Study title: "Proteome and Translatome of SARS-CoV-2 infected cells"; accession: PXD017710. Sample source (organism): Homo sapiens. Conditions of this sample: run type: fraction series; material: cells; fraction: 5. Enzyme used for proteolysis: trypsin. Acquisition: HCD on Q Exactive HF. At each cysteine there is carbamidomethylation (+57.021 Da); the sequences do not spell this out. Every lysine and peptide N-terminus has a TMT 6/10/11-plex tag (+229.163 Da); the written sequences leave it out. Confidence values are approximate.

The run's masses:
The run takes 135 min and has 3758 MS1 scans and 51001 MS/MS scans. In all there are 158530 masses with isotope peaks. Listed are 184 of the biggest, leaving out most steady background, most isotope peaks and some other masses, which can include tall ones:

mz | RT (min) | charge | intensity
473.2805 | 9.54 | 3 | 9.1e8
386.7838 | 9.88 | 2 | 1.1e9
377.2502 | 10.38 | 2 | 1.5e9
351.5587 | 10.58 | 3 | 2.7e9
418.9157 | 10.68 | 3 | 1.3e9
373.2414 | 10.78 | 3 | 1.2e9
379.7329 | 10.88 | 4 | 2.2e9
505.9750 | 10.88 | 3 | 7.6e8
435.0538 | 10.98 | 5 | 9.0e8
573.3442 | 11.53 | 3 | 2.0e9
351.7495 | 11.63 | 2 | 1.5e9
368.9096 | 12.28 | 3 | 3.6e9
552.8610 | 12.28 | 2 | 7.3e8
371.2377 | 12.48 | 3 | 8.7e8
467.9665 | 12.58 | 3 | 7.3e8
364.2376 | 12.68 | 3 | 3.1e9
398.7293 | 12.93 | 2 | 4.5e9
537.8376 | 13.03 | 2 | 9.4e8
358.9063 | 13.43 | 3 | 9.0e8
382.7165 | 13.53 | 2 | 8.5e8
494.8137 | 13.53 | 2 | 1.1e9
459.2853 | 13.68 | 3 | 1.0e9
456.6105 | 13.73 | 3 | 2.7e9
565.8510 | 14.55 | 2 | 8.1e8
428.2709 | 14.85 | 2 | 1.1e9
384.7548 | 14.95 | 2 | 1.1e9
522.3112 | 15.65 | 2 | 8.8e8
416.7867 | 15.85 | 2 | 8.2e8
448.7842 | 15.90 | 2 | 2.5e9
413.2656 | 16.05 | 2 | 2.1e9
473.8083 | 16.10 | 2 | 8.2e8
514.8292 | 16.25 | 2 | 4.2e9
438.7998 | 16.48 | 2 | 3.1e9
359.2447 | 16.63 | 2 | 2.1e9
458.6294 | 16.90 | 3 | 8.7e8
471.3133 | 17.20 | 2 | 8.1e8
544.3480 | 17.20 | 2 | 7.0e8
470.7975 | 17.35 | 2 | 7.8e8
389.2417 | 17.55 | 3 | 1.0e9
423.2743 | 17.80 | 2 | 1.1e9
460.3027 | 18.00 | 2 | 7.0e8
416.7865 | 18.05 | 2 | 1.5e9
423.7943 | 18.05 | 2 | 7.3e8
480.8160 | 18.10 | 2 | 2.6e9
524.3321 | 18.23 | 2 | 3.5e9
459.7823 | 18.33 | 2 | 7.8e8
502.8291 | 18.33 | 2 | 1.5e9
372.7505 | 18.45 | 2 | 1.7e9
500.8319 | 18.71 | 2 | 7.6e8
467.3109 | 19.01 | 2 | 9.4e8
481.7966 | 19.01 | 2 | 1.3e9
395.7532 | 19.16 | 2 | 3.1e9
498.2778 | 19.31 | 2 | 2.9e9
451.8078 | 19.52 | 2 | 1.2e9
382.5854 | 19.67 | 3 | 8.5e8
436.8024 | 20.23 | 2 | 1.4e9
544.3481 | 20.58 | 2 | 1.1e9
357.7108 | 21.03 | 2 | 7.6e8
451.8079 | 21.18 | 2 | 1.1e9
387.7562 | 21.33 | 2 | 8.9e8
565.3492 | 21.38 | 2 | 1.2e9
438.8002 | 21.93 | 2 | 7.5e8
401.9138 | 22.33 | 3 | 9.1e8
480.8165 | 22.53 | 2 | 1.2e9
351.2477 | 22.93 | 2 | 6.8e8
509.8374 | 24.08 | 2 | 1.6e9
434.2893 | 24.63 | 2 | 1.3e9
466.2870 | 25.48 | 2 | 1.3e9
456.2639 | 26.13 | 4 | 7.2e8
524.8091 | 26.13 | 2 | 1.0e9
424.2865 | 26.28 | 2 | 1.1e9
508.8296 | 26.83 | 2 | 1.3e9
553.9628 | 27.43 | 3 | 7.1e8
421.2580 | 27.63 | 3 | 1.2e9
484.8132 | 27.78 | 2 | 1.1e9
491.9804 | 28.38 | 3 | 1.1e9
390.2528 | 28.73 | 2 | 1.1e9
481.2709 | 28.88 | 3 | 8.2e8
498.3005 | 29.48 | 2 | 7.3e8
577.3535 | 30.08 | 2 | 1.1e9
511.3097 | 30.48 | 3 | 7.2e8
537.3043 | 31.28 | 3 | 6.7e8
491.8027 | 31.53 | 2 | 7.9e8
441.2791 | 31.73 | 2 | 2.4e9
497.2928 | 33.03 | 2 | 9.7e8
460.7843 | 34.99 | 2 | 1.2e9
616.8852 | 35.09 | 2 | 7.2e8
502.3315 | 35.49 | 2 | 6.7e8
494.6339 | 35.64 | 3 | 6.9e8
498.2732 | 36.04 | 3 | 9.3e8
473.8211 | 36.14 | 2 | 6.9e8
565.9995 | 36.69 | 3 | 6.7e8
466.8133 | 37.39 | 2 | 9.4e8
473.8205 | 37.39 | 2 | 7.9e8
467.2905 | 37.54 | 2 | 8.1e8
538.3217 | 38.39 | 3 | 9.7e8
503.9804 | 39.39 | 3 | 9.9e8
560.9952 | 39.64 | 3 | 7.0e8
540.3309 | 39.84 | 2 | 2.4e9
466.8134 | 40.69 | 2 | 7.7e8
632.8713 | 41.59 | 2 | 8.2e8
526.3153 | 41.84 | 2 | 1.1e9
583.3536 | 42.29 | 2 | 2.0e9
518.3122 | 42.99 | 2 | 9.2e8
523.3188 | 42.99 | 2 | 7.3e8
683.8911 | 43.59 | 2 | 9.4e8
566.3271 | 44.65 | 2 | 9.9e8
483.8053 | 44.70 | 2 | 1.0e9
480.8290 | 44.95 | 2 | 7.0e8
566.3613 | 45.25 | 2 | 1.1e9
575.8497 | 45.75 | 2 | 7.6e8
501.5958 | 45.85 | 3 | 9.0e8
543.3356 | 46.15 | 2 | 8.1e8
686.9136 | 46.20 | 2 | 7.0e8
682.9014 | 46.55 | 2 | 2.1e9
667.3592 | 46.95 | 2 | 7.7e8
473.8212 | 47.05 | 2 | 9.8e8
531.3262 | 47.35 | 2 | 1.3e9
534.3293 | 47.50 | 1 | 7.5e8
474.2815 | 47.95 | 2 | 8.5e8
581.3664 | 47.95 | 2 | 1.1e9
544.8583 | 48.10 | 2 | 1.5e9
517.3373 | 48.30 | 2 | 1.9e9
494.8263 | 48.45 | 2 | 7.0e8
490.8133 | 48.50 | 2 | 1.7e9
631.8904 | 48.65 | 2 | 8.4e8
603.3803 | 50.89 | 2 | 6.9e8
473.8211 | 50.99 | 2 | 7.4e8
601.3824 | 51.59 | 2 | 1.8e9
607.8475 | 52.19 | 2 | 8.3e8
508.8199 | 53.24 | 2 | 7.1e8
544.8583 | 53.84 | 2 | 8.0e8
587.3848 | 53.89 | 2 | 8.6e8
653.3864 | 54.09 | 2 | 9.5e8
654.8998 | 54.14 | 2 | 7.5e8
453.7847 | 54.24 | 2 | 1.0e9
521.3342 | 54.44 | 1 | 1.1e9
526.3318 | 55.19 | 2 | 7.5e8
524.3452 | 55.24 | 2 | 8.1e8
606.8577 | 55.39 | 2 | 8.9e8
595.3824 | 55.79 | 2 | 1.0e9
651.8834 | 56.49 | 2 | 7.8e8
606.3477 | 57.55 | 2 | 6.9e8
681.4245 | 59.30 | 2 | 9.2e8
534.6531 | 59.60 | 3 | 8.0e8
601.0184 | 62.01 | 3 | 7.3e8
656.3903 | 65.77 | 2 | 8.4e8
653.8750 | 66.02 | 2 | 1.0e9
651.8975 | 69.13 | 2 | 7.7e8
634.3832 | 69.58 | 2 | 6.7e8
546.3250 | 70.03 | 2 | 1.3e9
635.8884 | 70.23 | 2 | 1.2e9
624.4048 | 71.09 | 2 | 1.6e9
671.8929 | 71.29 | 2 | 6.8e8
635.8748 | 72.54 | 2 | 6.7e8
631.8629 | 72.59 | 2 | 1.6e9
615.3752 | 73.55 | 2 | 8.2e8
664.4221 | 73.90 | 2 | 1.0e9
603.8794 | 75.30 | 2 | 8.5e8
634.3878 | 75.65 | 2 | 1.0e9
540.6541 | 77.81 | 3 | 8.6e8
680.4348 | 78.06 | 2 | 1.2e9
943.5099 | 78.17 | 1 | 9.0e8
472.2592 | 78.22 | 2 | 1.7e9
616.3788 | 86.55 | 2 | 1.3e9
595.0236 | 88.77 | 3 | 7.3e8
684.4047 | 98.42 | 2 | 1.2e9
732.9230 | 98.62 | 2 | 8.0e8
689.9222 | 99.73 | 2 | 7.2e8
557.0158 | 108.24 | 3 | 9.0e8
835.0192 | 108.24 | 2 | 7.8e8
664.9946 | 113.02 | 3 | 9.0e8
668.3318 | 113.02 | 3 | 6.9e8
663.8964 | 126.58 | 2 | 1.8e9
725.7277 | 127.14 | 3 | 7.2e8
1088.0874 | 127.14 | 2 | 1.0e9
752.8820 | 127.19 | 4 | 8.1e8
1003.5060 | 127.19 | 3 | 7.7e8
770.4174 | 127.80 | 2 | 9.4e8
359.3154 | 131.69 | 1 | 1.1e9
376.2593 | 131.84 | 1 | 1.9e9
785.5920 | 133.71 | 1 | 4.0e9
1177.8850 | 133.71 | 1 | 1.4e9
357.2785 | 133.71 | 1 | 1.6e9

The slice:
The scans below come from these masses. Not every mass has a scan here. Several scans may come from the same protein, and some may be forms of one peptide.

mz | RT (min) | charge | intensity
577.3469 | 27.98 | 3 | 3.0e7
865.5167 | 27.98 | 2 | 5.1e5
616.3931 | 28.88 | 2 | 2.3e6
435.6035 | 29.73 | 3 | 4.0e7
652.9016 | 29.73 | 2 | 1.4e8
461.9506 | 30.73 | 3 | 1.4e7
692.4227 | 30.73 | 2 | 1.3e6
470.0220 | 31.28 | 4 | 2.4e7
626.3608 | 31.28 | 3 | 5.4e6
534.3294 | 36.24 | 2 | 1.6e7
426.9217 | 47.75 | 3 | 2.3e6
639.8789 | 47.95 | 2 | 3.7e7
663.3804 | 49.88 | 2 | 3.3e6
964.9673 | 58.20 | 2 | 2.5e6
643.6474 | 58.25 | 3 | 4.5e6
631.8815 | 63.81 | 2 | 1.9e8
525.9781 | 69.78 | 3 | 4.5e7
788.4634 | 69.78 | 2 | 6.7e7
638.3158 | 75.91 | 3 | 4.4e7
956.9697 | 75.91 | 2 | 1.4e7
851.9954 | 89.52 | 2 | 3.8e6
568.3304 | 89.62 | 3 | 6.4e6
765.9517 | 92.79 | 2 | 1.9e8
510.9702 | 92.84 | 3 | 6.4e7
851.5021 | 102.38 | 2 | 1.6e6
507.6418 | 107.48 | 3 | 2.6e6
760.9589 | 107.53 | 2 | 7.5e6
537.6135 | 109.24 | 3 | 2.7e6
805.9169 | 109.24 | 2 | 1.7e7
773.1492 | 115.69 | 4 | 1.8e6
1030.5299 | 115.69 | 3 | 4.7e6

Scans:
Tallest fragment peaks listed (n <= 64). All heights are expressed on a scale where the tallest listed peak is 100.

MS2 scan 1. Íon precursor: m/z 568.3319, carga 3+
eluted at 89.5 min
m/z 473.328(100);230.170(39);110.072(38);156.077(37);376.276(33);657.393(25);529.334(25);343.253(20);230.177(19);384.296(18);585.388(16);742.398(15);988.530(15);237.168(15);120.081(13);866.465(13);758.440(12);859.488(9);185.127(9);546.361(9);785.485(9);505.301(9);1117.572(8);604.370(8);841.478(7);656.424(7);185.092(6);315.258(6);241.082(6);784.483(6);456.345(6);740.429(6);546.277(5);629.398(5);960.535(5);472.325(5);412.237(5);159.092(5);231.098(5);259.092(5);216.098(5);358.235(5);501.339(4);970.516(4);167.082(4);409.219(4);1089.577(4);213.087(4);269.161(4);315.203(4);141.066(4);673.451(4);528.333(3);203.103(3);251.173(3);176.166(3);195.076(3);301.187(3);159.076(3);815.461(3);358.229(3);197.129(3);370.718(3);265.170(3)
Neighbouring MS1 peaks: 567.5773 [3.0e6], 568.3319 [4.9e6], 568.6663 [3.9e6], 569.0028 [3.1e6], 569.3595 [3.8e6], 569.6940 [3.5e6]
Peak identities: 376.276 -> y1 +K, 473.328 -> y2 +P, 237.168 -> y2++, 358.229 -> y4++ +EI, 343.253 -> b1 +L, 529.334 -> b2 +W, 657.393 -> b3 +Q, 758.440 -> b4 +T, 859.488 -> b5 +T, 988.530 -> b6 +E, 1117.572 -> b7 +E, 740.429 -> b4-H2O, 841.478 -> b5-H2O, 970.516 -> b6-H2O, 315.258 -> a1, 501.339 -> a2, 629.398 -> a3, 960.535 -> a6, 1089.577 -> a7, 185.092 -> int TT-H2O, 203.103 -> int TT, 213.087 -> int TE-H2O, 231.098 -> int TE, 241.082 -> int EE-H2O, 259.092 -> int EE, 159.092 -> immonium W, 230.170 -> whole tag
Top candidate: LWQTTEEIPK
Confidence in the match: 0.99
Alternative assignments: none found

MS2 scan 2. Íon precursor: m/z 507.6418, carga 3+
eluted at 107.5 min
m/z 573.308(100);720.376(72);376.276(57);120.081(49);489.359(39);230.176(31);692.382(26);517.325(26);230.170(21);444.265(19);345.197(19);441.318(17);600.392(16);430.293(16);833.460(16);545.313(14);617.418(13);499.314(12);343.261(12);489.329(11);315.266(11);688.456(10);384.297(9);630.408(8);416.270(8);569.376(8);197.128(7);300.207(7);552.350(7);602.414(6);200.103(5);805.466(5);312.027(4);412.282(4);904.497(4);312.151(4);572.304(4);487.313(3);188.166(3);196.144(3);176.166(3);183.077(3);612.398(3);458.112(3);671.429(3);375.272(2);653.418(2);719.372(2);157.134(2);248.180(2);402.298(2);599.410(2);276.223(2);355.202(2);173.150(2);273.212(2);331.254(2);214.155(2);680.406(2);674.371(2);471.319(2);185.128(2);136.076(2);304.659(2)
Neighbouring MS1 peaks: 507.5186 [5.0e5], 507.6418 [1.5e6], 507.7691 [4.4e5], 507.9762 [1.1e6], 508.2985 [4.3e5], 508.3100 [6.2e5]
Peak identities: 376.276 -> y1 +K, 489.359 -> y2 +L, 617.418 -> y3 +Q, 688.456 -> y4 +A, 345.197 -> b1 +D, 444.265 -> b2 +V, 573.308 -> b3 +E, 720.376 -> b4 +F, 833.460 -> b5 +L, 904.497 -> b6 +A, 599.410 -> y3-H2O, 600.392 -> y3-NH3, 671.429 -> y4-NH3, 416.270 -> a2, 545.313 -> a3, 692.382 -> a4, 805.466 -> a5, 157.134 -> int LA-CO, 185.128 -> int LA, 200.103 -> int AQ, 120.081 -> immonium F, 230.170 -> whole tag
Top candidate: DVEFLAQLK
Confidence in the match: 0.99
Alternative assignments: none found

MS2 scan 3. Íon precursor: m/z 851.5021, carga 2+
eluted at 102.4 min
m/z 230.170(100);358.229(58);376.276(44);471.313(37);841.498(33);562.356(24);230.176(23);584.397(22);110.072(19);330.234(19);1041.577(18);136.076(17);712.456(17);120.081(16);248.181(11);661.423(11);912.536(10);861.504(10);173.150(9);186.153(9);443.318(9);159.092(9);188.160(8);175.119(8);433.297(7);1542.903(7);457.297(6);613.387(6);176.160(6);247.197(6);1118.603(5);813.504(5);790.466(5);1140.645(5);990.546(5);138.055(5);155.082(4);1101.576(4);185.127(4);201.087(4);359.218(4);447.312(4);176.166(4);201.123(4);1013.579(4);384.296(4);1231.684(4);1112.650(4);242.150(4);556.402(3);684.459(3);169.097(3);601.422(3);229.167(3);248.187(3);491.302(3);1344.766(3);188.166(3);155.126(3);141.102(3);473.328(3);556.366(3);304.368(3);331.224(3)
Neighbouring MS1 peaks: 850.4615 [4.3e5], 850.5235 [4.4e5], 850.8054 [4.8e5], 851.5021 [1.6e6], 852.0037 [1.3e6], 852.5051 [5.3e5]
Peak identities: 376.276 -> y1 +K, 562.356 -> y2 +W, 661.423 -> y3 +V, 790.466 -> y4 +E, 861.504 -> y5 +A, 990.546 -> y6 +E, 1118.603 -> y7 +Q, 1231.684 -> y8 +L, 1344.766 -> y9 +L, 358.229 -> b1 +Q, 471.313 -> b2 +L, 584.397 -> b3 +L, 712.456 -> b4 +Q, 841.498 -> b5 +E, 912.536 -> b6 +A, 1041.577 -> b7 +E, 1140.645 -> b8 +V, 1101.576 -> y7-NH3, 330.234 -> a1, 443.318 -> a2, 556.402 -> a3, 684.459 -> a4, 813.504 -> a5, 1013.579 -> a7, 1112.650 -> a8, 201.087 -> int EA, 242.150 -> int LQ, 159.092 -> immonium W, 230.170 -> whole tag
Top candidate: QLLQEAEVWK
Confidence in the match: 0.99
Alternative assignments: none found

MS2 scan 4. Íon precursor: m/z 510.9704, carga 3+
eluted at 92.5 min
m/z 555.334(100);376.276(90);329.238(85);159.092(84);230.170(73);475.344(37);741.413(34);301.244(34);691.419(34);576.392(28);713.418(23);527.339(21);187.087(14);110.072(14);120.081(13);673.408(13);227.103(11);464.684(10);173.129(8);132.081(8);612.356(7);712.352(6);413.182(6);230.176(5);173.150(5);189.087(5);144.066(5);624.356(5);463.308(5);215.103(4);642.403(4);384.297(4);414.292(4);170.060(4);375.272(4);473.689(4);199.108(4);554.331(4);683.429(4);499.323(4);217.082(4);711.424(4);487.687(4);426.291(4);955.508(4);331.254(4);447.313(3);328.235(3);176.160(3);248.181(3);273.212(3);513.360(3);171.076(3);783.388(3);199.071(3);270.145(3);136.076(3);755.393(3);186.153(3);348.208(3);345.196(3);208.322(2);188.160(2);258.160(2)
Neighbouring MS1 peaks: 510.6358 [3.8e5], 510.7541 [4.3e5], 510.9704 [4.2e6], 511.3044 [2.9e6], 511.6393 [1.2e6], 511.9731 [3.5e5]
Peak identities: 376.276 -> y1 +K, 475.344 -> y2 +V, 576.392 -> y3 +T, 691.419 -> y4 +D, 329.238 -> b1 +V, 426.291 -> b2 +P, 555.334 -> b3 +E, 741.413 -> b4 +W, 955.508 -> b6 +VD, 673.408 -> y4-H2O, 301.244 -> a1, 527.339 -> a3, 713.418 -> a4, 189.087 -> int DT-CO, 199.071 -> int DT-H2O, 199.108 -> int PE-CO, 215.103 -> int VD, 217.082 -> int DT, 227.103 -> int PE, 413.182 -> int PEW, 159.092 -> immonium W, 230.170 -> whole tag
Top candidate: VPEWVDTVK
Confidence in the match: 0.99
Alternative assignments: none found

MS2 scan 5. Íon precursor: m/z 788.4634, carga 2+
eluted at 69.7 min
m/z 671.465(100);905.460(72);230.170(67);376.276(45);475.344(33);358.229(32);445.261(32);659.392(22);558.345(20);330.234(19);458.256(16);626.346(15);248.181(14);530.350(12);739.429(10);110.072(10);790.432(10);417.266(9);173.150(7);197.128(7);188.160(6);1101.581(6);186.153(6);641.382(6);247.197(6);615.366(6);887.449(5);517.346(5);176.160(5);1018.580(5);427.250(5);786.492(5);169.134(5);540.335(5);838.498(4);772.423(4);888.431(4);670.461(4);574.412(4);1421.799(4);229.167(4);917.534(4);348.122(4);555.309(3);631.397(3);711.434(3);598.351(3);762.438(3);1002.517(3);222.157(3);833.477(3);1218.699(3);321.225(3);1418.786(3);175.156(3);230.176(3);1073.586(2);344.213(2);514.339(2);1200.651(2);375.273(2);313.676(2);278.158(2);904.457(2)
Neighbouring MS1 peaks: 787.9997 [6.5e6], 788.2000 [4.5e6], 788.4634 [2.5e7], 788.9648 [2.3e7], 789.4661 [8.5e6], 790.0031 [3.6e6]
Peak identities: 376.276 -> y1 +K, 475.344 -> y2 +V, 574.412 -> y3 +V, 671.465 -> y4 +P, 786.492 -> y5 +D, 917.534 -> y6 +M, 1018.580 -> y7 +T, 1218.699 -> y9 +SL, 358.229 -> b1 +Q, 445.261 -> b2 +S, 558.345 -> b3 +L, 659.392 -> b4 +T, 790.432 -> b5 +M, 905.460 -> b6 +D, 1002.517 -> b7 +P, 1101.581 -> b8 +V, 1200.651 -> b9 +V, 427.250 -> b2-H2O, 540.335 -> b3-H2O, 641.382 -> b4-H2O, 772.423 -> b5-H2O, 887.449 -> b6-H2O, 888.431 -> b6-NH3, 330.234 -> a1, 417.266 -> a2, 530.350 -> a3, 631.397 -> a4, 762.438 -> a5, 1073.586 -> a8, 169.134 -> int PV-CO, 197.128 -> int PV, 348.122 -> int TMD, 230.170 -> whole tag
Top candidate: QSLTMDPVVK
Confidence in the match: 0.99
Alternative assignments: none found

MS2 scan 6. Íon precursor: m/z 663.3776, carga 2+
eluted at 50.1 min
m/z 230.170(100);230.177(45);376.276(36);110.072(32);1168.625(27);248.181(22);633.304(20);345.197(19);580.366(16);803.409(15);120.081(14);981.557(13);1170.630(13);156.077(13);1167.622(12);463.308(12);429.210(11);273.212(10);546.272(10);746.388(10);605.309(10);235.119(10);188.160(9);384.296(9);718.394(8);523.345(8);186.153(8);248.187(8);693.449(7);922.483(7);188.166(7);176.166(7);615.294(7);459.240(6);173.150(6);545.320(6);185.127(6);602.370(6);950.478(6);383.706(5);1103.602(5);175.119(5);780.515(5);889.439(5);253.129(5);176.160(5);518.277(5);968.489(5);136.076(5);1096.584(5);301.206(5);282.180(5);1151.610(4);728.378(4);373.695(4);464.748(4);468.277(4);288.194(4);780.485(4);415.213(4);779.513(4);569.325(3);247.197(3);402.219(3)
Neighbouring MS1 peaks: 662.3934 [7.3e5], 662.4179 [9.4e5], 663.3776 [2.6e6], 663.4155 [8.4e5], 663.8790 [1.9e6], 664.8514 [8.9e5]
Peak identities: 376.276 -> y1 +K, 523.345 -> y2 +F, 580.366 -> y3 +G, 693.449 -> y4 +L, 780.485 -> y5 +S, 981.557 -> y8 +GGS, 345.197 -> b1 +D, 402.219 -> b2 +G, 459.240 -> b3 +G, 546.272 -> b4 +S, 633.304 -> b5 +S, 746.388 -> b6 +L, 803.409 -> b7 +G, 950.478 -> b8 +F, 615.294 -> b5-H2O, 728.378 -> b6-H2O, 518.277 -> a4, 605.309 -> a5, 718.394 -> a6, 922.483 -> a8, 120.081 -> immonium F, 230.170 -> whole tag
Top candidate: DGGSSLGFK
Confidence in the match: 0.99
Alternative assignments: none found

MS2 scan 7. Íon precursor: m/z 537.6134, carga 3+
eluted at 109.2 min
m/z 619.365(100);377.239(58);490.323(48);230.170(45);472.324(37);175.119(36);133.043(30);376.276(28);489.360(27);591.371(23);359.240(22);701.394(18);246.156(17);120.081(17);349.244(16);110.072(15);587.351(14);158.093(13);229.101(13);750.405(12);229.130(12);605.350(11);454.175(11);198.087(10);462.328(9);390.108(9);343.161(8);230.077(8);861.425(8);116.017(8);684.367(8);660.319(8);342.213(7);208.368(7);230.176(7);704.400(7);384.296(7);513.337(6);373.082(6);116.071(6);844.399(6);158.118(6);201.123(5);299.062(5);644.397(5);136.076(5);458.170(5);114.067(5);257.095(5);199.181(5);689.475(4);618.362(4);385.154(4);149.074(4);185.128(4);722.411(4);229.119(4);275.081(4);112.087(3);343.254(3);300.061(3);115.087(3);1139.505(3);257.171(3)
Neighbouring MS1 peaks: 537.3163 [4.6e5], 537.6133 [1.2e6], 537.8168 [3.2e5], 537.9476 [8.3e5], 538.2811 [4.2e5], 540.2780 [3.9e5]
Peak identities: 175.119 -> y1 +R, 246.156 -> y2 +A, 359.240 -> y3 +L, 472.324 -> y4 +L, 587.351 -> y5 +D, 701.394 -> y6 +N, 861.425 -> y7 +C, 377.239 -> b1 +F, 490.323 -> b2 +L, 619.365 -> b3 +E, 750.405 -> b4 +M, 1139.505 -> b7 +CND, 158.093 -> y1-NH3, 229.130 -> y2-NH3, 342.213 -> y3-NH3, 684.367 -> y6-NH3, 844.399 -> y7-NH3, 349.244 -> a1, 462.328 -> a2, 591.371 -> a3, 722.411 -> a4, 185.128 -> int LA, 201.123 -> int DL-CO, 229.119 -> int DL, 230.077 -> int ND, 275.081 -> int CN, 343.161 -> int NDL, 390.108 -> int CND, 112.087 -> immonium R-NH3, 120.081 -> immonium F, 133.043 -> immonium C(cam), 230.170 -> whole tag
Top candidate: FLEMCNDLLAR
Confidence in the match: 0.99
Alternative assignments: none found

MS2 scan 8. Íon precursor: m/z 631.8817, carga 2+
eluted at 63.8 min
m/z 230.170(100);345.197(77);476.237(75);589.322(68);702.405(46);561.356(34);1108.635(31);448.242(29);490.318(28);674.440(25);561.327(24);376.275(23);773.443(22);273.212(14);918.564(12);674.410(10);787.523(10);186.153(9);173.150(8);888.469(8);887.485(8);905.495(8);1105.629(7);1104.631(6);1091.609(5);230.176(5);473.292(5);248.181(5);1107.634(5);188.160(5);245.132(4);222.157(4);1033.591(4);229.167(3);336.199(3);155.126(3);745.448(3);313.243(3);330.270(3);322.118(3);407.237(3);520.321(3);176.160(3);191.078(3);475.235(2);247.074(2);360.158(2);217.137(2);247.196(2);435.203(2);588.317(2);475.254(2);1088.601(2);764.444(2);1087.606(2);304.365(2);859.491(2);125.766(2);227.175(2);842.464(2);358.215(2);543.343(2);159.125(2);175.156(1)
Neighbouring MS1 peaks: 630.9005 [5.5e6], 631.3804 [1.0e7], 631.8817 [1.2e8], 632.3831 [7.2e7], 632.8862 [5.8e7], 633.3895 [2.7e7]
Peak identities: 376.275 -> y1 +K, 490.318 -> y2 +N, 561.356 -> y3 +A, 674.440 -> y4 +L, 787.523 -> y5 +L, 918.564 -> y6 +M, 345.197 -> b1 +D, 476.237 -> b2 +M, 589.322 -> b3 +L, 702.405 -> b4 +L, 773.443 -> b5 +A, 887.485 -> b6 +N, 473.292 -> y2-NH3, 543.343 -> y3-H2O, 448.242 -> a2, 561.327 -> a3, 674.410 -> a4, 745.448 -> a5, 859.491 -> a6, 217.137 -> int ML-CO, 227.175 -> int LL, 245.132 -> int ML, 358.215 -> int MLL, 230.170 -> whole tag
Top candidate: DMLLANK
Confidence in the match: 0.99
Alternative assignments: none found

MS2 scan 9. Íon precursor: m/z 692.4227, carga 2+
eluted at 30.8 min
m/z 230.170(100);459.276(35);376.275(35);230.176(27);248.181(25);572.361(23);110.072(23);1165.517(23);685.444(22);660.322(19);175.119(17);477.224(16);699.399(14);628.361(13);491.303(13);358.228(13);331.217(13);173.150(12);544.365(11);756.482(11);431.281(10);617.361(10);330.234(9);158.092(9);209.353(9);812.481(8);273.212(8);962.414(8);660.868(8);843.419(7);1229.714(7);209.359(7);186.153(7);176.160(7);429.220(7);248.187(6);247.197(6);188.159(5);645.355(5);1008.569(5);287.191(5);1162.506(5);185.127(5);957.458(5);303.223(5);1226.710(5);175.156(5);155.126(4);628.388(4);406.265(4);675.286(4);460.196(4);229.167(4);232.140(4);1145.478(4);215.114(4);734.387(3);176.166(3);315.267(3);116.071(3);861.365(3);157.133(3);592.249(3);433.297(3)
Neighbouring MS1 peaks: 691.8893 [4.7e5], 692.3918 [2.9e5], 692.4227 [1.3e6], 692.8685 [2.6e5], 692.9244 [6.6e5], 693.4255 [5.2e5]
Peak identities: 376.275 -> y1 +K, 491.303 -> y2 +D, 628.361 -> y3 +H, 699.399 -> y4 +A, 812.481 -> y5 +I, 331.217 -> b1 +T, 459.276 -> b2 +Q, 572.361 -> b3 +L, 685.444 -> b4 +I, 756.482 -> b5 +A, 1008.569 -> b7 +HD, 303.223 -> a1, 431.281 -> a2, 544.365 -> a3, 110.072 -> immonium H, 230.170 -> whole tag
Top candidate: TQLIAHDK
Confidence in the match: 0.99
Alternative assignments: none found

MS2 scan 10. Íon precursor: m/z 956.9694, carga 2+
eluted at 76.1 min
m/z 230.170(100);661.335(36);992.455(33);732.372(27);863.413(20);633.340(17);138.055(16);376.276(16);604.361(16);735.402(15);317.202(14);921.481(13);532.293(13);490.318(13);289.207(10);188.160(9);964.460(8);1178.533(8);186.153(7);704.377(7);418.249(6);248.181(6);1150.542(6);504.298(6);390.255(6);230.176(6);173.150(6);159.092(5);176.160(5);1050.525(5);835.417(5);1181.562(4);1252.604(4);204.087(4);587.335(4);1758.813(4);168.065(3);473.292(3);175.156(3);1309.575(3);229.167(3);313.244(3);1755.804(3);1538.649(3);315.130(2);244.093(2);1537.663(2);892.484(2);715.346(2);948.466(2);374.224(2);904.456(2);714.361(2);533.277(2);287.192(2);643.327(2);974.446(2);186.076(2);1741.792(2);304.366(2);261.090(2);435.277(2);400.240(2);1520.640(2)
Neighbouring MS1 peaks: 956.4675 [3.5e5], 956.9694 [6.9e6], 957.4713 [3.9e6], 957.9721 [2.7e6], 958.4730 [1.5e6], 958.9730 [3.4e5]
Peak identities: 376.276 -> y1 +K, 490.318 -> y2 +N, 604.361 -> y3 +N, 735.402 -> y4 +M, 921.481 -> y5 +W, 1050.525 -> y6 +E, 1181.562 -> y7 +M, 1252.604 -> y8 +A, 317.202 -> b1 +S, 418.249 -> b2 +T, 532.293 -> b3 +N, 661.335 -> b4 +E, 732.372 -> b5 +A, 863.413 -> b6 +M, 992.455 -> b7 +E, 1178.533 -> b8 +W, 1309.575 -> b9 +M, 1537.663 -> b11 +NN, 473.292 -> y2-NH3, 587.335 -> y3-NH3, 904.456 -> y5-NH3, 400.240 -> b2-H2O, 643.327 -> b4-H2O, 714.361 -> b5-H2O, 715.346 -> b5-NH3, 974.446 -> b7-H2O, 1520.640 -> b11-NH3, 289.207 -> a1, 390.255 -> a2, 504.298 -> a3, 633.340 -> a4, 704.377 -> a5, 835.417 -> a6, 964.460 -> a7, 1150.542 -> a8, 244.093 -> int NE, 261.090 -> int ME, 315.130 -> int NEA, 159.092 -> immonium W, 230.170 -> whole tag
Top candidate: STNEAMEWMNNK
Confidence in the match: 0.99
Alternative assignments: none found

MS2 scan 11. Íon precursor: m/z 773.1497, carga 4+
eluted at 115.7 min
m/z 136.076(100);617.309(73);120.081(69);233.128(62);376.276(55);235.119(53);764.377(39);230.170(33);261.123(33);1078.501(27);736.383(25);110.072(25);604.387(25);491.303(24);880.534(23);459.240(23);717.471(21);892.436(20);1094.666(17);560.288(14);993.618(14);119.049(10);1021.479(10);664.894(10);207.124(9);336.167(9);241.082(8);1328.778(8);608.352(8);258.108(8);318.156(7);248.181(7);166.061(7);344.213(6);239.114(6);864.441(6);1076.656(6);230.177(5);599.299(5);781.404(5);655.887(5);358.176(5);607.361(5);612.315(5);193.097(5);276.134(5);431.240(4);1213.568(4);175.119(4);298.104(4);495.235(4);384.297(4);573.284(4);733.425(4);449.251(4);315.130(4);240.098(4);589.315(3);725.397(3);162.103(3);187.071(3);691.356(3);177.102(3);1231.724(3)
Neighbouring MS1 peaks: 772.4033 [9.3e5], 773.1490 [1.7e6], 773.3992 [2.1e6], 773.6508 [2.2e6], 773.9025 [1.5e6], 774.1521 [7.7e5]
Peak identities: 376.276 -> y1 +K, 491.303 -> y2 +D, 604.387 -> y3 +L, 717.471 -> y4 +L, 880.534 -> y5 +Y, 993.618 -> y6 +L, 1094.666 -> y7 +T, 1231.724 -> y8 +H, 1328.778 -> y9 +P, 664.894 -> y9++, 344.213 -> b1 +N, 459.240 -> b2 +D, 560.288 -> b3 +T, 617.309 -> b4 +G, 764.377 -> b5 +F, 892.436 -> b6 +Q, 1021.479 -> b7 +E, 1078.501 -> b8 +G, 1076.656 -> y7-H2O, 607.361 -> y8-H2O++, 655.887 -> y9-H2O++, 599.299 -> b4-H2O, 589.315 -> a4, 736.383 -> a5, 864.441 -> a6, 187.071 -> int EG, 207.124 -> int PH-CO, 233.128 -> int YP-CO, 235.119 -> int PH, 239.114 -> int HT, 240.098 -> int QE-H2O, 258.108 -> int QE, 261.123 -> int YP, 276.134 -> int FQ, 315.130 -> int QEG, 318.156 -> int PHT-H2O, 336.167 -> int PHT, 358.176 -> int PYP, 449.251 -> int PHTL, 495.235 -> int PYPH, 612.315 -> int PHTLY, 725.397 -> int PHTLYL, 110.072 -> immonium H, 120.081 -> immonium F, 136.076 -> immonium Y, 230.170 -> whole tag
Top candidate: NDTGFQEGYPYPYPHTLYLLDK
Confidence in the match: 0.99
Alternative assignments: none found

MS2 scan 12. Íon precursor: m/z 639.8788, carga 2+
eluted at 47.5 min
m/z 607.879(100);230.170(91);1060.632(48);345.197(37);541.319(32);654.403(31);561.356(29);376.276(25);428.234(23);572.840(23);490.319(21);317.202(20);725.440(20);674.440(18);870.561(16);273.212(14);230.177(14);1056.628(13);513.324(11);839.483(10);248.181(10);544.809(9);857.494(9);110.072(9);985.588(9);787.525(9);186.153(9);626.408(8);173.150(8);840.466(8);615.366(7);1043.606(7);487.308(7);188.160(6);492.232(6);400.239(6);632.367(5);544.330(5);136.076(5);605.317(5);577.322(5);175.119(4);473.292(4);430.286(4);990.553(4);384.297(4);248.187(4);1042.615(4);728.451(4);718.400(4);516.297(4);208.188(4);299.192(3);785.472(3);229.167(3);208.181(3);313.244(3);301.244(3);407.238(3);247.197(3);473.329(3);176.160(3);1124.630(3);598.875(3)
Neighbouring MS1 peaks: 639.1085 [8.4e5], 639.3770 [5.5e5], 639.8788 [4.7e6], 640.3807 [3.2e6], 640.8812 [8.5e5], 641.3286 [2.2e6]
Relative to scan 8, the neutral mass is about 15.99 Da heavier. Shared peaks include scan 8's b1, y1, y2, y3, y4 and y5. Shifted by that mass: that scan's b2 to 492.232, b3 to 605.317, b4 to 718.400.
Peak identities: 376.276 -> y1 +K, 490.319 -> y2 +N, 561.356 -> y3 +A, 674.440 -> y4 +L, 787.525 -> y5 +L, 345.197 -> b1 +D, 492.232 -> b2 +M[+15.9949], 605.317 -> b3 +L, 718.400 -> b4 +L, 473.292 -> y2-NH3, 544.330 -> y3-NH3, 870.561 -> y6-CH4SO, 428.234 -> b2-CH4SO, 541.319 -> b3-CH4SO, 654.403 -> b4-CH4SO, 725.440 -> b5-CH4SO, 839.483 -> b6-CH4SO, 317.202 -> a1, 577.322 -> a3, 607.879 -> p-CH4SO++, 230.170 -> whole tag
Top candidate: DM[+15.9949]LLANK
Confidence in the match: 0.99
Alternative assignments: none found

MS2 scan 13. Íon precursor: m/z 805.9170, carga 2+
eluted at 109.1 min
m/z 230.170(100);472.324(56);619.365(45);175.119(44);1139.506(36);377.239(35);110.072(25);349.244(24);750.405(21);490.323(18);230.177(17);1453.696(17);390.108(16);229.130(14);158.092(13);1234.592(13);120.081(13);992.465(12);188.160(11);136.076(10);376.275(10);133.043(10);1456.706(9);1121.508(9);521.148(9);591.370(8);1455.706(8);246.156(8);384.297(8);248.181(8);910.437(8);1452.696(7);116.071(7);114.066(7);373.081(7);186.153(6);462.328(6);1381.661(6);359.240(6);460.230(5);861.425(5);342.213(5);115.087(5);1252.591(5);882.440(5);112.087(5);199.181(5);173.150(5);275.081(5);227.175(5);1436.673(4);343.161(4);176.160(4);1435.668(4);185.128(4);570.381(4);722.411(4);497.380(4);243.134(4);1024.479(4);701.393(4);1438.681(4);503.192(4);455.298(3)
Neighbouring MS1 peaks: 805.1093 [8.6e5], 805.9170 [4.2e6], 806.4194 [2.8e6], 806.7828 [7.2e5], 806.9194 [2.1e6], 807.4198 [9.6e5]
Same neutral mass as scan 7, at another charge and at about the same time. Recurring here: scan 7's b4, b7, y1, y2, y3, y4, y6 and y7.
Peak identities: 175.119 -> y1 +R, 246.156 -> y2 +A, 359.240 -> y3 +L, 472.324 -> y4 +L, 701.393 -> y6 +ND, 861.425 -> y7 +C, 992.465 -> y8 +M, 1121.508 -> y9 +E, 1234.592 -> y10 +L, 377.239 -> b1 +F, 490.323 -> b2 +L, 619.365 -> b3 +E, 750.405 -> b4 +M, 910.437 -> b5 +C, 1024.479 -> b6 +N, 1139.506 -> b7 +D, 1252.591 -> b8 +L, 158.092 -> y1-NH3, 229.130 -> y2-NH3, 342.213 -> y3-NH3, 455.298 -> y4-NH3, 349.244 -> a1, 462.328 -> a2, 591.370 -> a3, 722.411 -> a4, 882.440 -> a5, 185.128 -> int LA, 199.181 -> int LL-CO, 227.175 -> int LL, 243.134 -> int LE, 275.081 -> int CN, 343.161 -> int NDL, 390.108 -> int CND, 503.192 -> int CNDL, 521.148 -> int MCND, 112.087 -> immonium R-NH3, 120.081 -> immonium F, 133.043 -> immonium C(cam), 230.170 -> whole tag
Top candidate: FLEMCNDLLAR
Confidence in the match: 0.99
Alternative assignments: none found

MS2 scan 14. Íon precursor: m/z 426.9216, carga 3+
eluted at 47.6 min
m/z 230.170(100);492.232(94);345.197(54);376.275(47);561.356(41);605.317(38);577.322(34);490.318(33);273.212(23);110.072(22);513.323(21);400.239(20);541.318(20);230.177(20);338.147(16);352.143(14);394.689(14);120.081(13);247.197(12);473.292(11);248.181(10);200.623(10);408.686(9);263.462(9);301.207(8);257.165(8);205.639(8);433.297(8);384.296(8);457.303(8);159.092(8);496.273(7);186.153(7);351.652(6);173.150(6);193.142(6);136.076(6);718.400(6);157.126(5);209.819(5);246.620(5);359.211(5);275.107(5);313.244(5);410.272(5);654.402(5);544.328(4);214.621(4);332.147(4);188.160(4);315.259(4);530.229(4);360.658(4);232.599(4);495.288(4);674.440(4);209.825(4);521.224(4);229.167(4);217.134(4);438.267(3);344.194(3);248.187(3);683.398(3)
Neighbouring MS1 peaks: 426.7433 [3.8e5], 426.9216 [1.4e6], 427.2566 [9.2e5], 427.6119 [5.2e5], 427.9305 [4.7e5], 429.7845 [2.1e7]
The same neutral mass as scan 12, at another charge and at about the same time. The peaks in common include scan 12's b1, b2, b3, b4, y1, y2, y3 and y4.
Peak identities: 376.275 -> y1 +K, 490.318 -> y2 +N, 561.356 -> y3 +A, 674.440 -> y4 +L, 345.197 -> b1 +D, 492.232 -> b2 +M[+15.9949], 605.317 -> b3 +L, 718.400 -> b4 +L, 473.292 -> y2-NH3, 544.328 -> y3-NH3, 541.318 -> b3-CH4SO, 654.402 -> b4-CH4SO, 577.322 -> a3, 230.170 -> whole tag
Top candidate: DM[+15.9949]LLANK
Confidence in the match: 0.99
Alternative assignments: none found

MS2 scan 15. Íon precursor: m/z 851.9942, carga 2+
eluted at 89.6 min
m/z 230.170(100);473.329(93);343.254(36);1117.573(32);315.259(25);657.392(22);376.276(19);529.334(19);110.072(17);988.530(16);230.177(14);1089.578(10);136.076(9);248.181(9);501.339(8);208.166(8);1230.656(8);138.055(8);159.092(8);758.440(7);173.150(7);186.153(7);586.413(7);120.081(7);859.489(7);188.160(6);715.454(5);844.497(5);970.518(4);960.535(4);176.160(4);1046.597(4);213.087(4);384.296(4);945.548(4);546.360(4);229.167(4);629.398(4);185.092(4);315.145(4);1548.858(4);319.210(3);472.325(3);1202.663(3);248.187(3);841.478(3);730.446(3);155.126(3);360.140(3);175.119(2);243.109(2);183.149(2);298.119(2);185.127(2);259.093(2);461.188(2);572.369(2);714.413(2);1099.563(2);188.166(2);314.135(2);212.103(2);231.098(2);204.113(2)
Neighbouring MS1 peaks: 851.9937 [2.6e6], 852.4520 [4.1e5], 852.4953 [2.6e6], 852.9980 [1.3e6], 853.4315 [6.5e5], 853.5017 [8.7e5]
Same neutral mass as scan 1, at another charge and at about the same time. Recurring here: scan 1's b2, b3, b4, b5, b6, b7, y1 and y2.
Peak identities: 376.276 -> y1 +K, 473.329 -> y2 +P, 586.413 -> y3 +I, 715.454 -> y4 +E, 844.497 -> y5 +E, 945.548 -> y6 +T, 1046.597 -> y7 +T, 343.254 -> b1 +L, 529.334 -> b2 +W, 657.392 -> b3 +Q, 758.440 -> b4 +T, 859.489 -> b5 +T, 988.530 -> b6 +E, 1117.573 -> b7 +E, 1230.656 -> b8 +I, 841.478 -> b5-H2O, 970.518 -> b6-H2O, 1099.563 -> b7-H2O, 315.259 -> a1, 501.339 -> a2, 629.398 -> a3, 730.446 -> a4, 960.535 -> a6, 1089.578 -> a7, 1202.663 -> a8, 213.087 -> int TE-H2O, 231.098 -> int TE, 259.093 -> int EE, 315.145 -> int WQ, 360.140 -> int TEE, 461.188 -> int TTEE, 159.092 -> immonium W, 230.170 -> whole tag
Top candidate: LWQTTEEIPK
Confidence in the match: 0.99
Alternative assignments: none found

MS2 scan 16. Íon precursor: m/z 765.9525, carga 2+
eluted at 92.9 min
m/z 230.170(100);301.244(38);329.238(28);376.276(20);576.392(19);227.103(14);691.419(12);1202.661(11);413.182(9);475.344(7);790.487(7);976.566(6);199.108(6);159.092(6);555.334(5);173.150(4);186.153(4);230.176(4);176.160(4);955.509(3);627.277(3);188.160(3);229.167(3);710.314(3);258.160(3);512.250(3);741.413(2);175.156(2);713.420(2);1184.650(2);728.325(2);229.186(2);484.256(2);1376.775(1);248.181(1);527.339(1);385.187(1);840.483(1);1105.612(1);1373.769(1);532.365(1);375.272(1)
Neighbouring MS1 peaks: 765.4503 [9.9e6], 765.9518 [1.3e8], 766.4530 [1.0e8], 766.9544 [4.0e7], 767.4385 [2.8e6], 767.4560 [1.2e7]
Same neutral mass as scan 4, at another charge and at about the same time. Shared peaks include that scan's b1, b3, b4, b6, y1, y2, y3 and y4.
Peak identities: 376.276 -> y1 +K, 475.344 -> y2 +V, 576.392 -> y3 +T, 691.419 -> y4 +D, 790.487 -> y5 +V, 976.566 -> y6 +W, 1105.612 -> y7 +E, 1202.661 -> y8 +P, 329.238 -> b1 +V, 555.334 -> b3 +PE, 741.413 -> b4 +W, 840.483 -> b5 +V, 955.509 -> b6 +D, 1184.650 -> y8-H2O, 301.244 -> a1, 527.339 -> a3, 713.420 -> a4, 199.108 -> int PE-CO, 227.103 -> int PE, 413.182 -> int PEW, 512.250 -> int PEWV, 627.277 -> int PEWVD, 728.325 -> int PEWVDT, 159.092 -> immonium W, 230.170 -> whole tag
Top candidate: VPEWVDTVK
Confidence in the match: 0.99
Alternative assignments: none found

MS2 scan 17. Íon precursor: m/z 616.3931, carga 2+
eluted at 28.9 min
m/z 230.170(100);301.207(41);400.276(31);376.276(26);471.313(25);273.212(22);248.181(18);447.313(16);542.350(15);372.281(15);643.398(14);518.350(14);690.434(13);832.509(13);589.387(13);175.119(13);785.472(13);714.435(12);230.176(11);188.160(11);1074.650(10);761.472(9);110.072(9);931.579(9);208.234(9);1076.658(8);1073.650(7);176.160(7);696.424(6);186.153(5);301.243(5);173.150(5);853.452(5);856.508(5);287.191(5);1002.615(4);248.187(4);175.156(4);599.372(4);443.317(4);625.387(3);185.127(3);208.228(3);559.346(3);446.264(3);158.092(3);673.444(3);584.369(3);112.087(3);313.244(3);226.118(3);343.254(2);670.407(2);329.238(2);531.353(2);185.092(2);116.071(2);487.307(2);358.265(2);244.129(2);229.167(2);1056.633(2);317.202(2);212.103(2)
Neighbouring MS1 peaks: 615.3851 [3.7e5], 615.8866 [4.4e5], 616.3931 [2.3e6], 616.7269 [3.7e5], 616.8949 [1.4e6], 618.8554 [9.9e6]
Peak identities: 376.276 -> y1 +K, 447.313 -> y2 +A, 518.350 -> y3 +A, 589.387 -> y4 +A, 690.434 -> y5 +T, 761.472 -> y6 +A, 832.509 -> y7 +A, 931.579 -> y8 +V, 301.207 -> b1 +A, 400.276 -> b2 +V, 471.313 -> b3 +A, 542.350 -> b4 +A, 643.398 -> b5 +T, 714.435 -> b6 +A, 785.472 -> b7 +A, 856.508 -> b8 +A, 358.265 -> y1-H2O, 625.387 -> b5-H2O, 696.424 -> b6-H2O, 273.212 -> a1, 372.281 -> a2, 443.317 -> a3, 226.118 -> int AAT-H2O, 244.129 -> int AAT, 230.170 -> whole tag
Top candidate: AVAATAAAK
Confidence in the match: 0.99
Alternative assignments: none found

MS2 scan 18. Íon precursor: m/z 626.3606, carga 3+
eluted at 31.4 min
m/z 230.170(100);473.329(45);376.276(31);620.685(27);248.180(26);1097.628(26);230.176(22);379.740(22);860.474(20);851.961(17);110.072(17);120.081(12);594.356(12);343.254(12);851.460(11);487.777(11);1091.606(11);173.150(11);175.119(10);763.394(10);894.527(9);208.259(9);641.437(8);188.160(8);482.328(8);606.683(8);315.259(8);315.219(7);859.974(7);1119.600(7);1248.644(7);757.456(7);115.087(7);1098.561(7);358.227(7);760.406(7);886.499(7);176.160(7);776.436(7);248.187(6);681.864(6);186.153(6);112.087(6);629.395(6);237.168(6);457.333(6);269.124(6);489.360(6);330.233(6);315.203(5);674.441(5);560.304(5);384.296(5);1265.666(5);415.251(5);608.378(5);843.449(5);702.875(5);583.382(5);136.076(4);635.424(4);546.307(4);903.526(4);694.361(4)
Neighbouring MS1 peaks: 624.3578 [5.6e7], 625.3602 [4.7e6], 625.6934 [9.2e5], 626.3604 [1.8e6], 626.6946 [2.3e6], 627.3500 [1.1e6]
Peak identities: 376.276 -> y1 +K, 473.329 -> y2 +P, 237.168 -> y2++, 315.219 -> y3++ +R, 379.740 -> y4++ +E, 487.777 -> y6++ +SE, 343.254 -> b1 +I, 903.526 -> b5, 1119.600 -> b7 +SE, 560.304 -> b7++, 1248.644 -> b8 +E, 702.875 -> b9++ +R, 482.328 -> b2-NH3, 629.395 -> b3-NH3, 315.203 -> b3-NH3++, 757.456 -> b4-NH3, 886.499 -> b5-NH3, 694.361 -> b9-NH3++, 315.259 -> a1, 1091.606 -> a7, 620.685 -> p-NH3+++, 112.087 -> immonium R-NH3, 120.081 -> immonium F, 230.170 -> whole tag
Top candidate: IRFQESEERPK
Confidence in the match: 0.99
Alternative assignments: none found

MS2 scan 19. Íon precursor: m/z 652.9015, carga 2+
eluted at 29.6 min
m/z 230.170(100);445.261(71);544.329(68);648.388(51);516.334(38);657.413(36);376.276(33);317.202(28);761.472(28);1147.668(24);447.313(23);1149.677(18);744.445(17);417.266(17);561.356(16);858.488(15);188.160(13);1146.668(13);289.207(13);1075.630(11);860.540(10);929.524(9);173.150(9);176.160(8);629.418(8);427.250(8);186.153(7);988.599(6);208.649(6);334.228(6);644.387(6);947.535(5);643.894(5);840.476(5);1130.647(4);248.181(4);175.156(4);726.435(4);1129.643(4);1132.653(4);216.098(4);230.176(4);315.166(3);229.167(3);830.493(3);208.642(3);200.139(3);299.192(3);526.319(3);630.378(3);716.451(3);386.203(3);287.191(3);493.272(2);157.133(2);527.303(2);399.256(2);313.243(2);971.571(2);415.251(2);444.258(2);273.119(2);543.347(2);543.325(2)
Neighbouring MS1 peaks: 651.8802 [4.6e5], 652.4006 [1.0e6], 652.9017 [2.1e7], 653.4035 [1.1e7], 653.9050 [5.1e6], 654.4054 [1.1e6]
Peak identities: 376.276 -> y1 +K, 447.313 -> y2 +A, 561.356 -> y3 +N, 648.388 -> y4 +S, 761.472 -> y5 +I, 860.540 -> y6 +V, 988.599 -> y7 +Q, 317.202 -> b1 +S, 445.261 -> b2 +Q, 544.329 -> b3 +V, 657.413 -> b4 +I, 744.445 -> b5 +S, 858.488 -> b6 +N, 929.524 -> b7 +A, 543.347 -> y3-H2O, 630.378 -> y4-H2O, 971.571 -> y7-NH3, 427.250 -> b2-H2O, 526.319 -> b3-H2O, 527.303 -> b3-NH3, 726.435 -> b5-H2O, 840.476 -> b6-H2O, 289.207 -> a1, 417.266 -> a2, 516.334 -> a3, 629.418 -> a4, 716.451 -> a5, 830.493 -> a6, 643.894 -> p-H2O++, 644.387 -> p-NH3++, 273.119 -> int SNA, 315.166 -> int ISN, 386.203 -> int ISNA, 230.170 -> whole tag
Top candidate: SQVISNAK
Confidence in the match: 0.99
Alternative assignments: none found

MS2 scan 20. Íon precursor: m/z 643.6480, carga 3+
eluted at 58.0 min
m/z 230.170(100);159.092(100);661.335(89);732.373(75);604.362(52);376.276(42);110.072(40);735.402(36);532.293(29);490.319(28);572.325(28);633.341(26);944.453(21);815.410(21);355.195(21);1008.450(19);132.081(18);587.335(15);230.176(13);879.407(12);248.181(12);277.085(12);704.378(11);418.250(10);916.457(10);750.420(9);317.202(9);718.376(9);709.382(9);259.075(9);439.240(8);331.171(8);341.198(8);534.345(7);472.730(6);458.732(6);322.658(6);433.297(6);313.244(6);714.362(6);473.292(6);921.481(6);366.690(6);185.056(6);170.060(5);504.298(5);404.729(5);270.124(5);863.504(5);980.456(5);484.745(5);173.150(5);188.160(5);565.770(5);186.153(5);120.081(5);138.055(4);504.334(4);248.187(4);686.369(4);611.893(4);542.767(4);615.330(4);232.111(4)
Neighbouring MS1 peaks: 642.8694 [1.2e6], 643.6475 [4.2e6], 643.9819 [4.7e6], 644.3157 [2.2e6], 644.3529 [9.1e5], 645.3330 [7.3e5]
Against scan 10, the neutral mass is about 16.00 Da heavier. Recurring here: that scan's b3, b4, b5, y1, y2, y3, y4 and y5. Moved by the same mass: scan 10's b6 to 879.407, b7 to 1008.450.
Peak identities: 376.276 -> y1 +K, 490.319 -> y2 +N, 604.362 -> y3 +N, 735.402 -> y4 +M, 921.481 -> y5 +W, 317.202 -> b1 +S, 418.250 -> b2 +T, 532.293 -> b3 +N, 661.335 -> b4 +E, 732.373 -> b5 +A, 879.407 -> b6 +M[+15.9949], 1008.450 -> b7 +E, 473.292 -> y2-NH3, 587.335 -> y3-NH3, 718.376 -> y4-NH3, 714.362 -> b5-H2O, 815.410 -> b6-CH4SO, 944.453 -> b7-CH4SO, 504.298 -> a3, 633.341 -> a4, 704.378 -> a5, 980.456 -> a7, 259.075 -> int M[+15.9949]E-H2O, 277.085 -> int M[+15.9949]E, 159.092 -> immonium W, 230.170 -> whole tag
Top candidate: STNEAM[+15.9949]EWMNNK
Confidence in the match: 0.99
Alternative assignments: none found

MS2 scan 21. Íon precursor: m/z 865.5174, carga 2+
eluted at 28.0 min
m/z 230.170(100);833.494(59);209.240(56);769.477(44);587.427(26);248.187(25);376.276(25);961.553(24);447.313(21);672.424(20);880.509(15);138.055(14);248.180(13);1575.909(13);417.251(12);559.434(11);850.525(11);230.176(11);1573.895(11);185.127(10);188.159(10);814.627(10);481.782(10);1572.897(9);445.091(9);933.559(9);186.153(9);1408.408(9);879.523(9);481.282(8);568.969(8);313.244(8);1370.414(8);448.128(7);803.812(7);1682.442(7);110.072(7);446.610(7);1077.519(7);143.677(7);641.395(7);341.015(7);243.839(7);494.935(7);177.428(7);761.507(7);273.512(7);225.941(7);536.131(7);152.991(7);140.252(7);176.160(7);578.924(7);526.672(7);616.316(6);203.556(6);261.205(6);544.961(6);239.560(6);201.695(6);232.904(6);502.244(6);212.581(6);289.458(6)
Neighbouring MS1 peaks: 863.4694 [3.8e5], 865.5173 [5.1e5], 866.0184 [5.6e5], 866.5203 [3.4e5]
Peak identities: 376.276 -> y1 +K, 447.313 -> y2 +A, 672.424 -> y4 +PQ, 769.477 -> y5 +P, 587.427 -> b1 +K, 833.494 -> b3 +MD, 961.553 -> b4 +Q, 481.282 -> b4++, 880.509 -> y6-NH3, 559.434 -> a1, 933.559 -> a4, 230.170 -> whole tag, 481.782 -> b4++ M+1
Top candidate: KMDQPPQAK
Confidence in the match: 0.99
Alternative assignments: none found

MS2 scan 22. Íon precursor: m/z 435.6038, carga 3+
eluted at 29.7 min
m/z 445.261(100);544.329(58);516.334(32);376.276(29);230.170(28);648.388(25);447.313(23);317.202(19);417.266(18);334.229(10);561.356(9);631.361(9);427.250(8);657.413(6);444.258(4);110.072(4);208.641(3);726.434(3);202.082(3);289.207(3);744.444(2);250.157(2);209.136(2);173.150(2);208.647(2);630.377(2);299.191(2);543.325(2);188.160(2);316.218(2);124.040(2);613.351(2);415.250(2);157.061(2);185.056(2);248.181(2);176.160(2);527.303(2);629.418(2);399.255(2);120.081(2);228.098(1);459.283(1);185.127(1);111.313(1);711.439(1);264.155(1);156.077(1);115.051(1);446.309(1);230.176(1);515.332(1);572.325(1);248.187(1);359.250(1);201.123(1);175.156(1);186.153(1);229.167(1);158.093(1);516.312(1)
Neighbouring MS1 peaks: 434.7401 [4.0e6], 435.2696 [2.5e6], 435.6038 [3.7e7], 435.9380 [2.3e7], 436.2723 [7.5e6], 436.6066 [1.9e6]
The same neutral mass as scan 19, at another charge and at about the same time. Shared peaks include scan 19's b2, b3, b4, b5, y1, y2, y3 and y4.
Peak identities: 376.276 -> y1 +K, 447.313 -> y2 +A, 561.356 -> y3 +N, 648.388 -> y4 +S, 317.202 -> b1 +S, 445.261 -> b2 +Q, 544.329 -> b3 +V, 657.413 -> b4 +I, 744.444 -> b5 +S, 359.250 -> y1-NH3, 630.377 -> y4-H2O, 631.361 -> y4-NH3, 427.250 -> b2-H2O, 527.303 -> b3-NH3, 726.434 -> b5-H2O, 289.207 -> a1, 417.266 -> a2, 516.334 -> a3, 629.418 -> a4, 201.123 -> int IS, 202.082 -> int SN, 230.170 -> whole tag
Top candidate: SQVISNAK
Confidence in the match: 0.99
Alternative assignments: none found

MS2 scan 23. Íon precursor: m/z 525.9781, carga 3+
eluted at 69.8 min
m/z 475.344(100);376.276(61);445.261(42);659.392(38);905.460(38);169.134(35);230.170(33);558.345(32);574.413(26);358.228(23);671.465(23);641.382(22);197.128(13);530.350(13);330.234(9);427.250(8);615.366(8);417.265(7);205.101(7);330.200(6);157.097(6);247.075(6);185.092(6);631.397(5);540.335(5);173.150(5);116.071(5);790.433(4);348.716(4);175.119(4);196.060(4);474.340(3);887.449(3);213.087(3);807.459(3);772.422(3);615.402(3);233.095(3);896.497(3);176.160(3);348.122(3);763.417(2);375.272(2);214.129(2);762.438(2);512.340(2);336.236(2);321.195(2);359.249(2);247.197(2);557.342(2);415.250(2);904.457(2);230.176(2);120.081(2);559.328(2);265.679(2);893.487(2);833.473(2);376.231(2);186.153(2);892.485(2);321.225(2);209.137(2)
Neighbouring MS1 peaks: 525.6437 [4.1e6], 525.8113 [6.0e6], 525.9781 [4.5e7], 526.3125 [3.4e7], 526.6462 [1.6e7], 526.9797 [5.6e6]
Same neutral mass as scan 5, at another charge and at about the same time. Shared peaks include that scan's b3, b4, b5, b6, y1, y2, y3 and y4.
Peak identities: 376.276 -> y1 +K, 475.344 -> y2 +V, 574.413 -> y3 +V, 671.465 -> y4 +P, 336.236 -> y4++, 358.228 -> b1 +Q, 445.261 -> b2 +S, 558.345 -> b3 +L, 659.392 -> b4 +T, 790.433 -> b5 +M, 905.460 -> b6 +D, 359.249 -> y1-NH3, 427.250 -> b2-H2O, 540.335 -> b3-H2O, 641.382 -> b4-H2O, 772.422 -> b5-H2O, 887.449 -> b6-H2O, 330.234 -> a1, 417.265 -> a2, 530.350 -> a3, 631.397 -> a4, 762.438 -> a5, 169.134 -> int PV-CO, 185.092 -> int DP-CO, 197.128 -> int PV, 205.101 -> int TM-CO, 213.087 -> int DP, 233.095 -> int TM, 247.075 -> int MD, 348.122 -> int TMD, 230.170 -> whole tag
Top candidate: QSLTMDPVVK
Confidence in the match: 0.99
Alternative assignments: none found

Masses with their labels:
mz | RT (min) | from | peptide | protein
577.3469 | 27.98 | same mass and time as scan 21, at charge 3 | KMDQPPQAK | HSPA4
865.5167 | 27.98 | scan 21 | KMDQPPQAK | HSPA4
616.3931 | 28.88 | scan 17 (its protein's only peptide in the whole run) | AVAATAAAK | HACD2 (rests on one peptide)
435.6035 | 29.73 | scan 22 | SQVISNAK | HSPA4
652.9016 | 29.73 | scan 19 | SQVISNAK | HSPA4
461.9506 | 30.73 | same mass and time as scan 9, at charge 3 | TQLIAHDK | DCAF7
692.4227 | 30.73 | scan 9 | TQLIAHDK | DCAF7
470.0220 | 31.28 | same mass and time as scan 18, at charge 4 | IRFQESEERPK | HSPA4
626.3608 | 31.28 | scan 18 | IRFQESEERPK | HSPA4
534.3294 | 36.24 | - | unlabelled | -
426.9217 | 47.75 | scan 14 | DM[+15.9949]LLANK | RPLP0 (or a close relative)
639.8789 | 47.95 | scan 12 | DM[+15.9949]LLANK | RPLP0 (or a close relative)
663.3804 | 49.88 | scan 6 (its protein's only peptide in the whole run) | DGGSSLGFK | INSR (rests on one peptide)
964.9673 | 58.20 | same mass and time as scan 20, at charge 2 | STNEAM[+15.9949]EWMNNK | HSPA4
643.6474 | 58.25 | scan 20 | STNEAM[+15.9949]EWMNNK | HSPA4
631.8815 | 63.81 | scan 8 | DMLLANK | RPLP0 (or a close relative)
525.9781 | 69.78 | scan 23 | QSLTMDPVVK | HSPA4
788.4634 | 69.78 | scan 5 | QSLTMDPVVK | HSPA4
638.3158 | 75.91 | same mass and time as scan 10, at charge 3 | STNEAMEWMNNK | HSPA4
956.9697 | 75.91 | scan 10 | STNEAMEWMNNK | HSPA4
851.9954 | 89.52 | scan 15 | LWQTTEEIPK | MRPL37
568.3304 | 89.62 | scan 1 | LWQTTEEIPK | MRPL37
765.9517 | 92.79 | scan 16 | VPEWVDTVK | RPS19
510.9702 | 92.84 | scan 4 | VPEWVDTVK | RPS19
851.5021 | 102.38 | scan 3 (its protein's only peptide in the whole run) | QLLQEAEVWK | MIA2 (or a close relative) (rests on one peptide)
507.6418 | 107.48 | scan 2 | DVEFLAQLK | PIP4K2A (or a close relative)
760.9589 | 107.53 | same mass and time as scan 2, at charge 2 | DVEFLAQLK | PIP4K2A (or a close relative)
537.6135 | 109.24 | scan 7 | FLEMCNDLLAR | HSPA4
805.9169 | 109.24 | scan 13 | FLEMCNDLLAR | HSPA4
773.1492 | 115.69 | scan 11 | NDTGFQEGYPYPYPHTLYLLDK | MRPL37
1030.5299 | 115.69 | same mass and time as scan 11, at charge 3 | NDTGFQEGYPYPYPHTLYLLDK | MRPL37

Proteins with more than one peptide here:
- Scans 1, 11 and 15: 2 peptides of Large ribosomal subunit protein mL37 (MRPL37, Q9BZE1). These scans cover residues 163-172 and 275-296 of its 423 residues.
- Scans 5, 7, 10, 13, 18, 19, 20, 21, 22 and 23: 6 peptides of Heat shock 70 kDa protein 4 (HSPA4, P34932). These scans cover residues 54-61, 306-316, 560-568, 687-697, 737-748 and 755-764 of its 840 residues.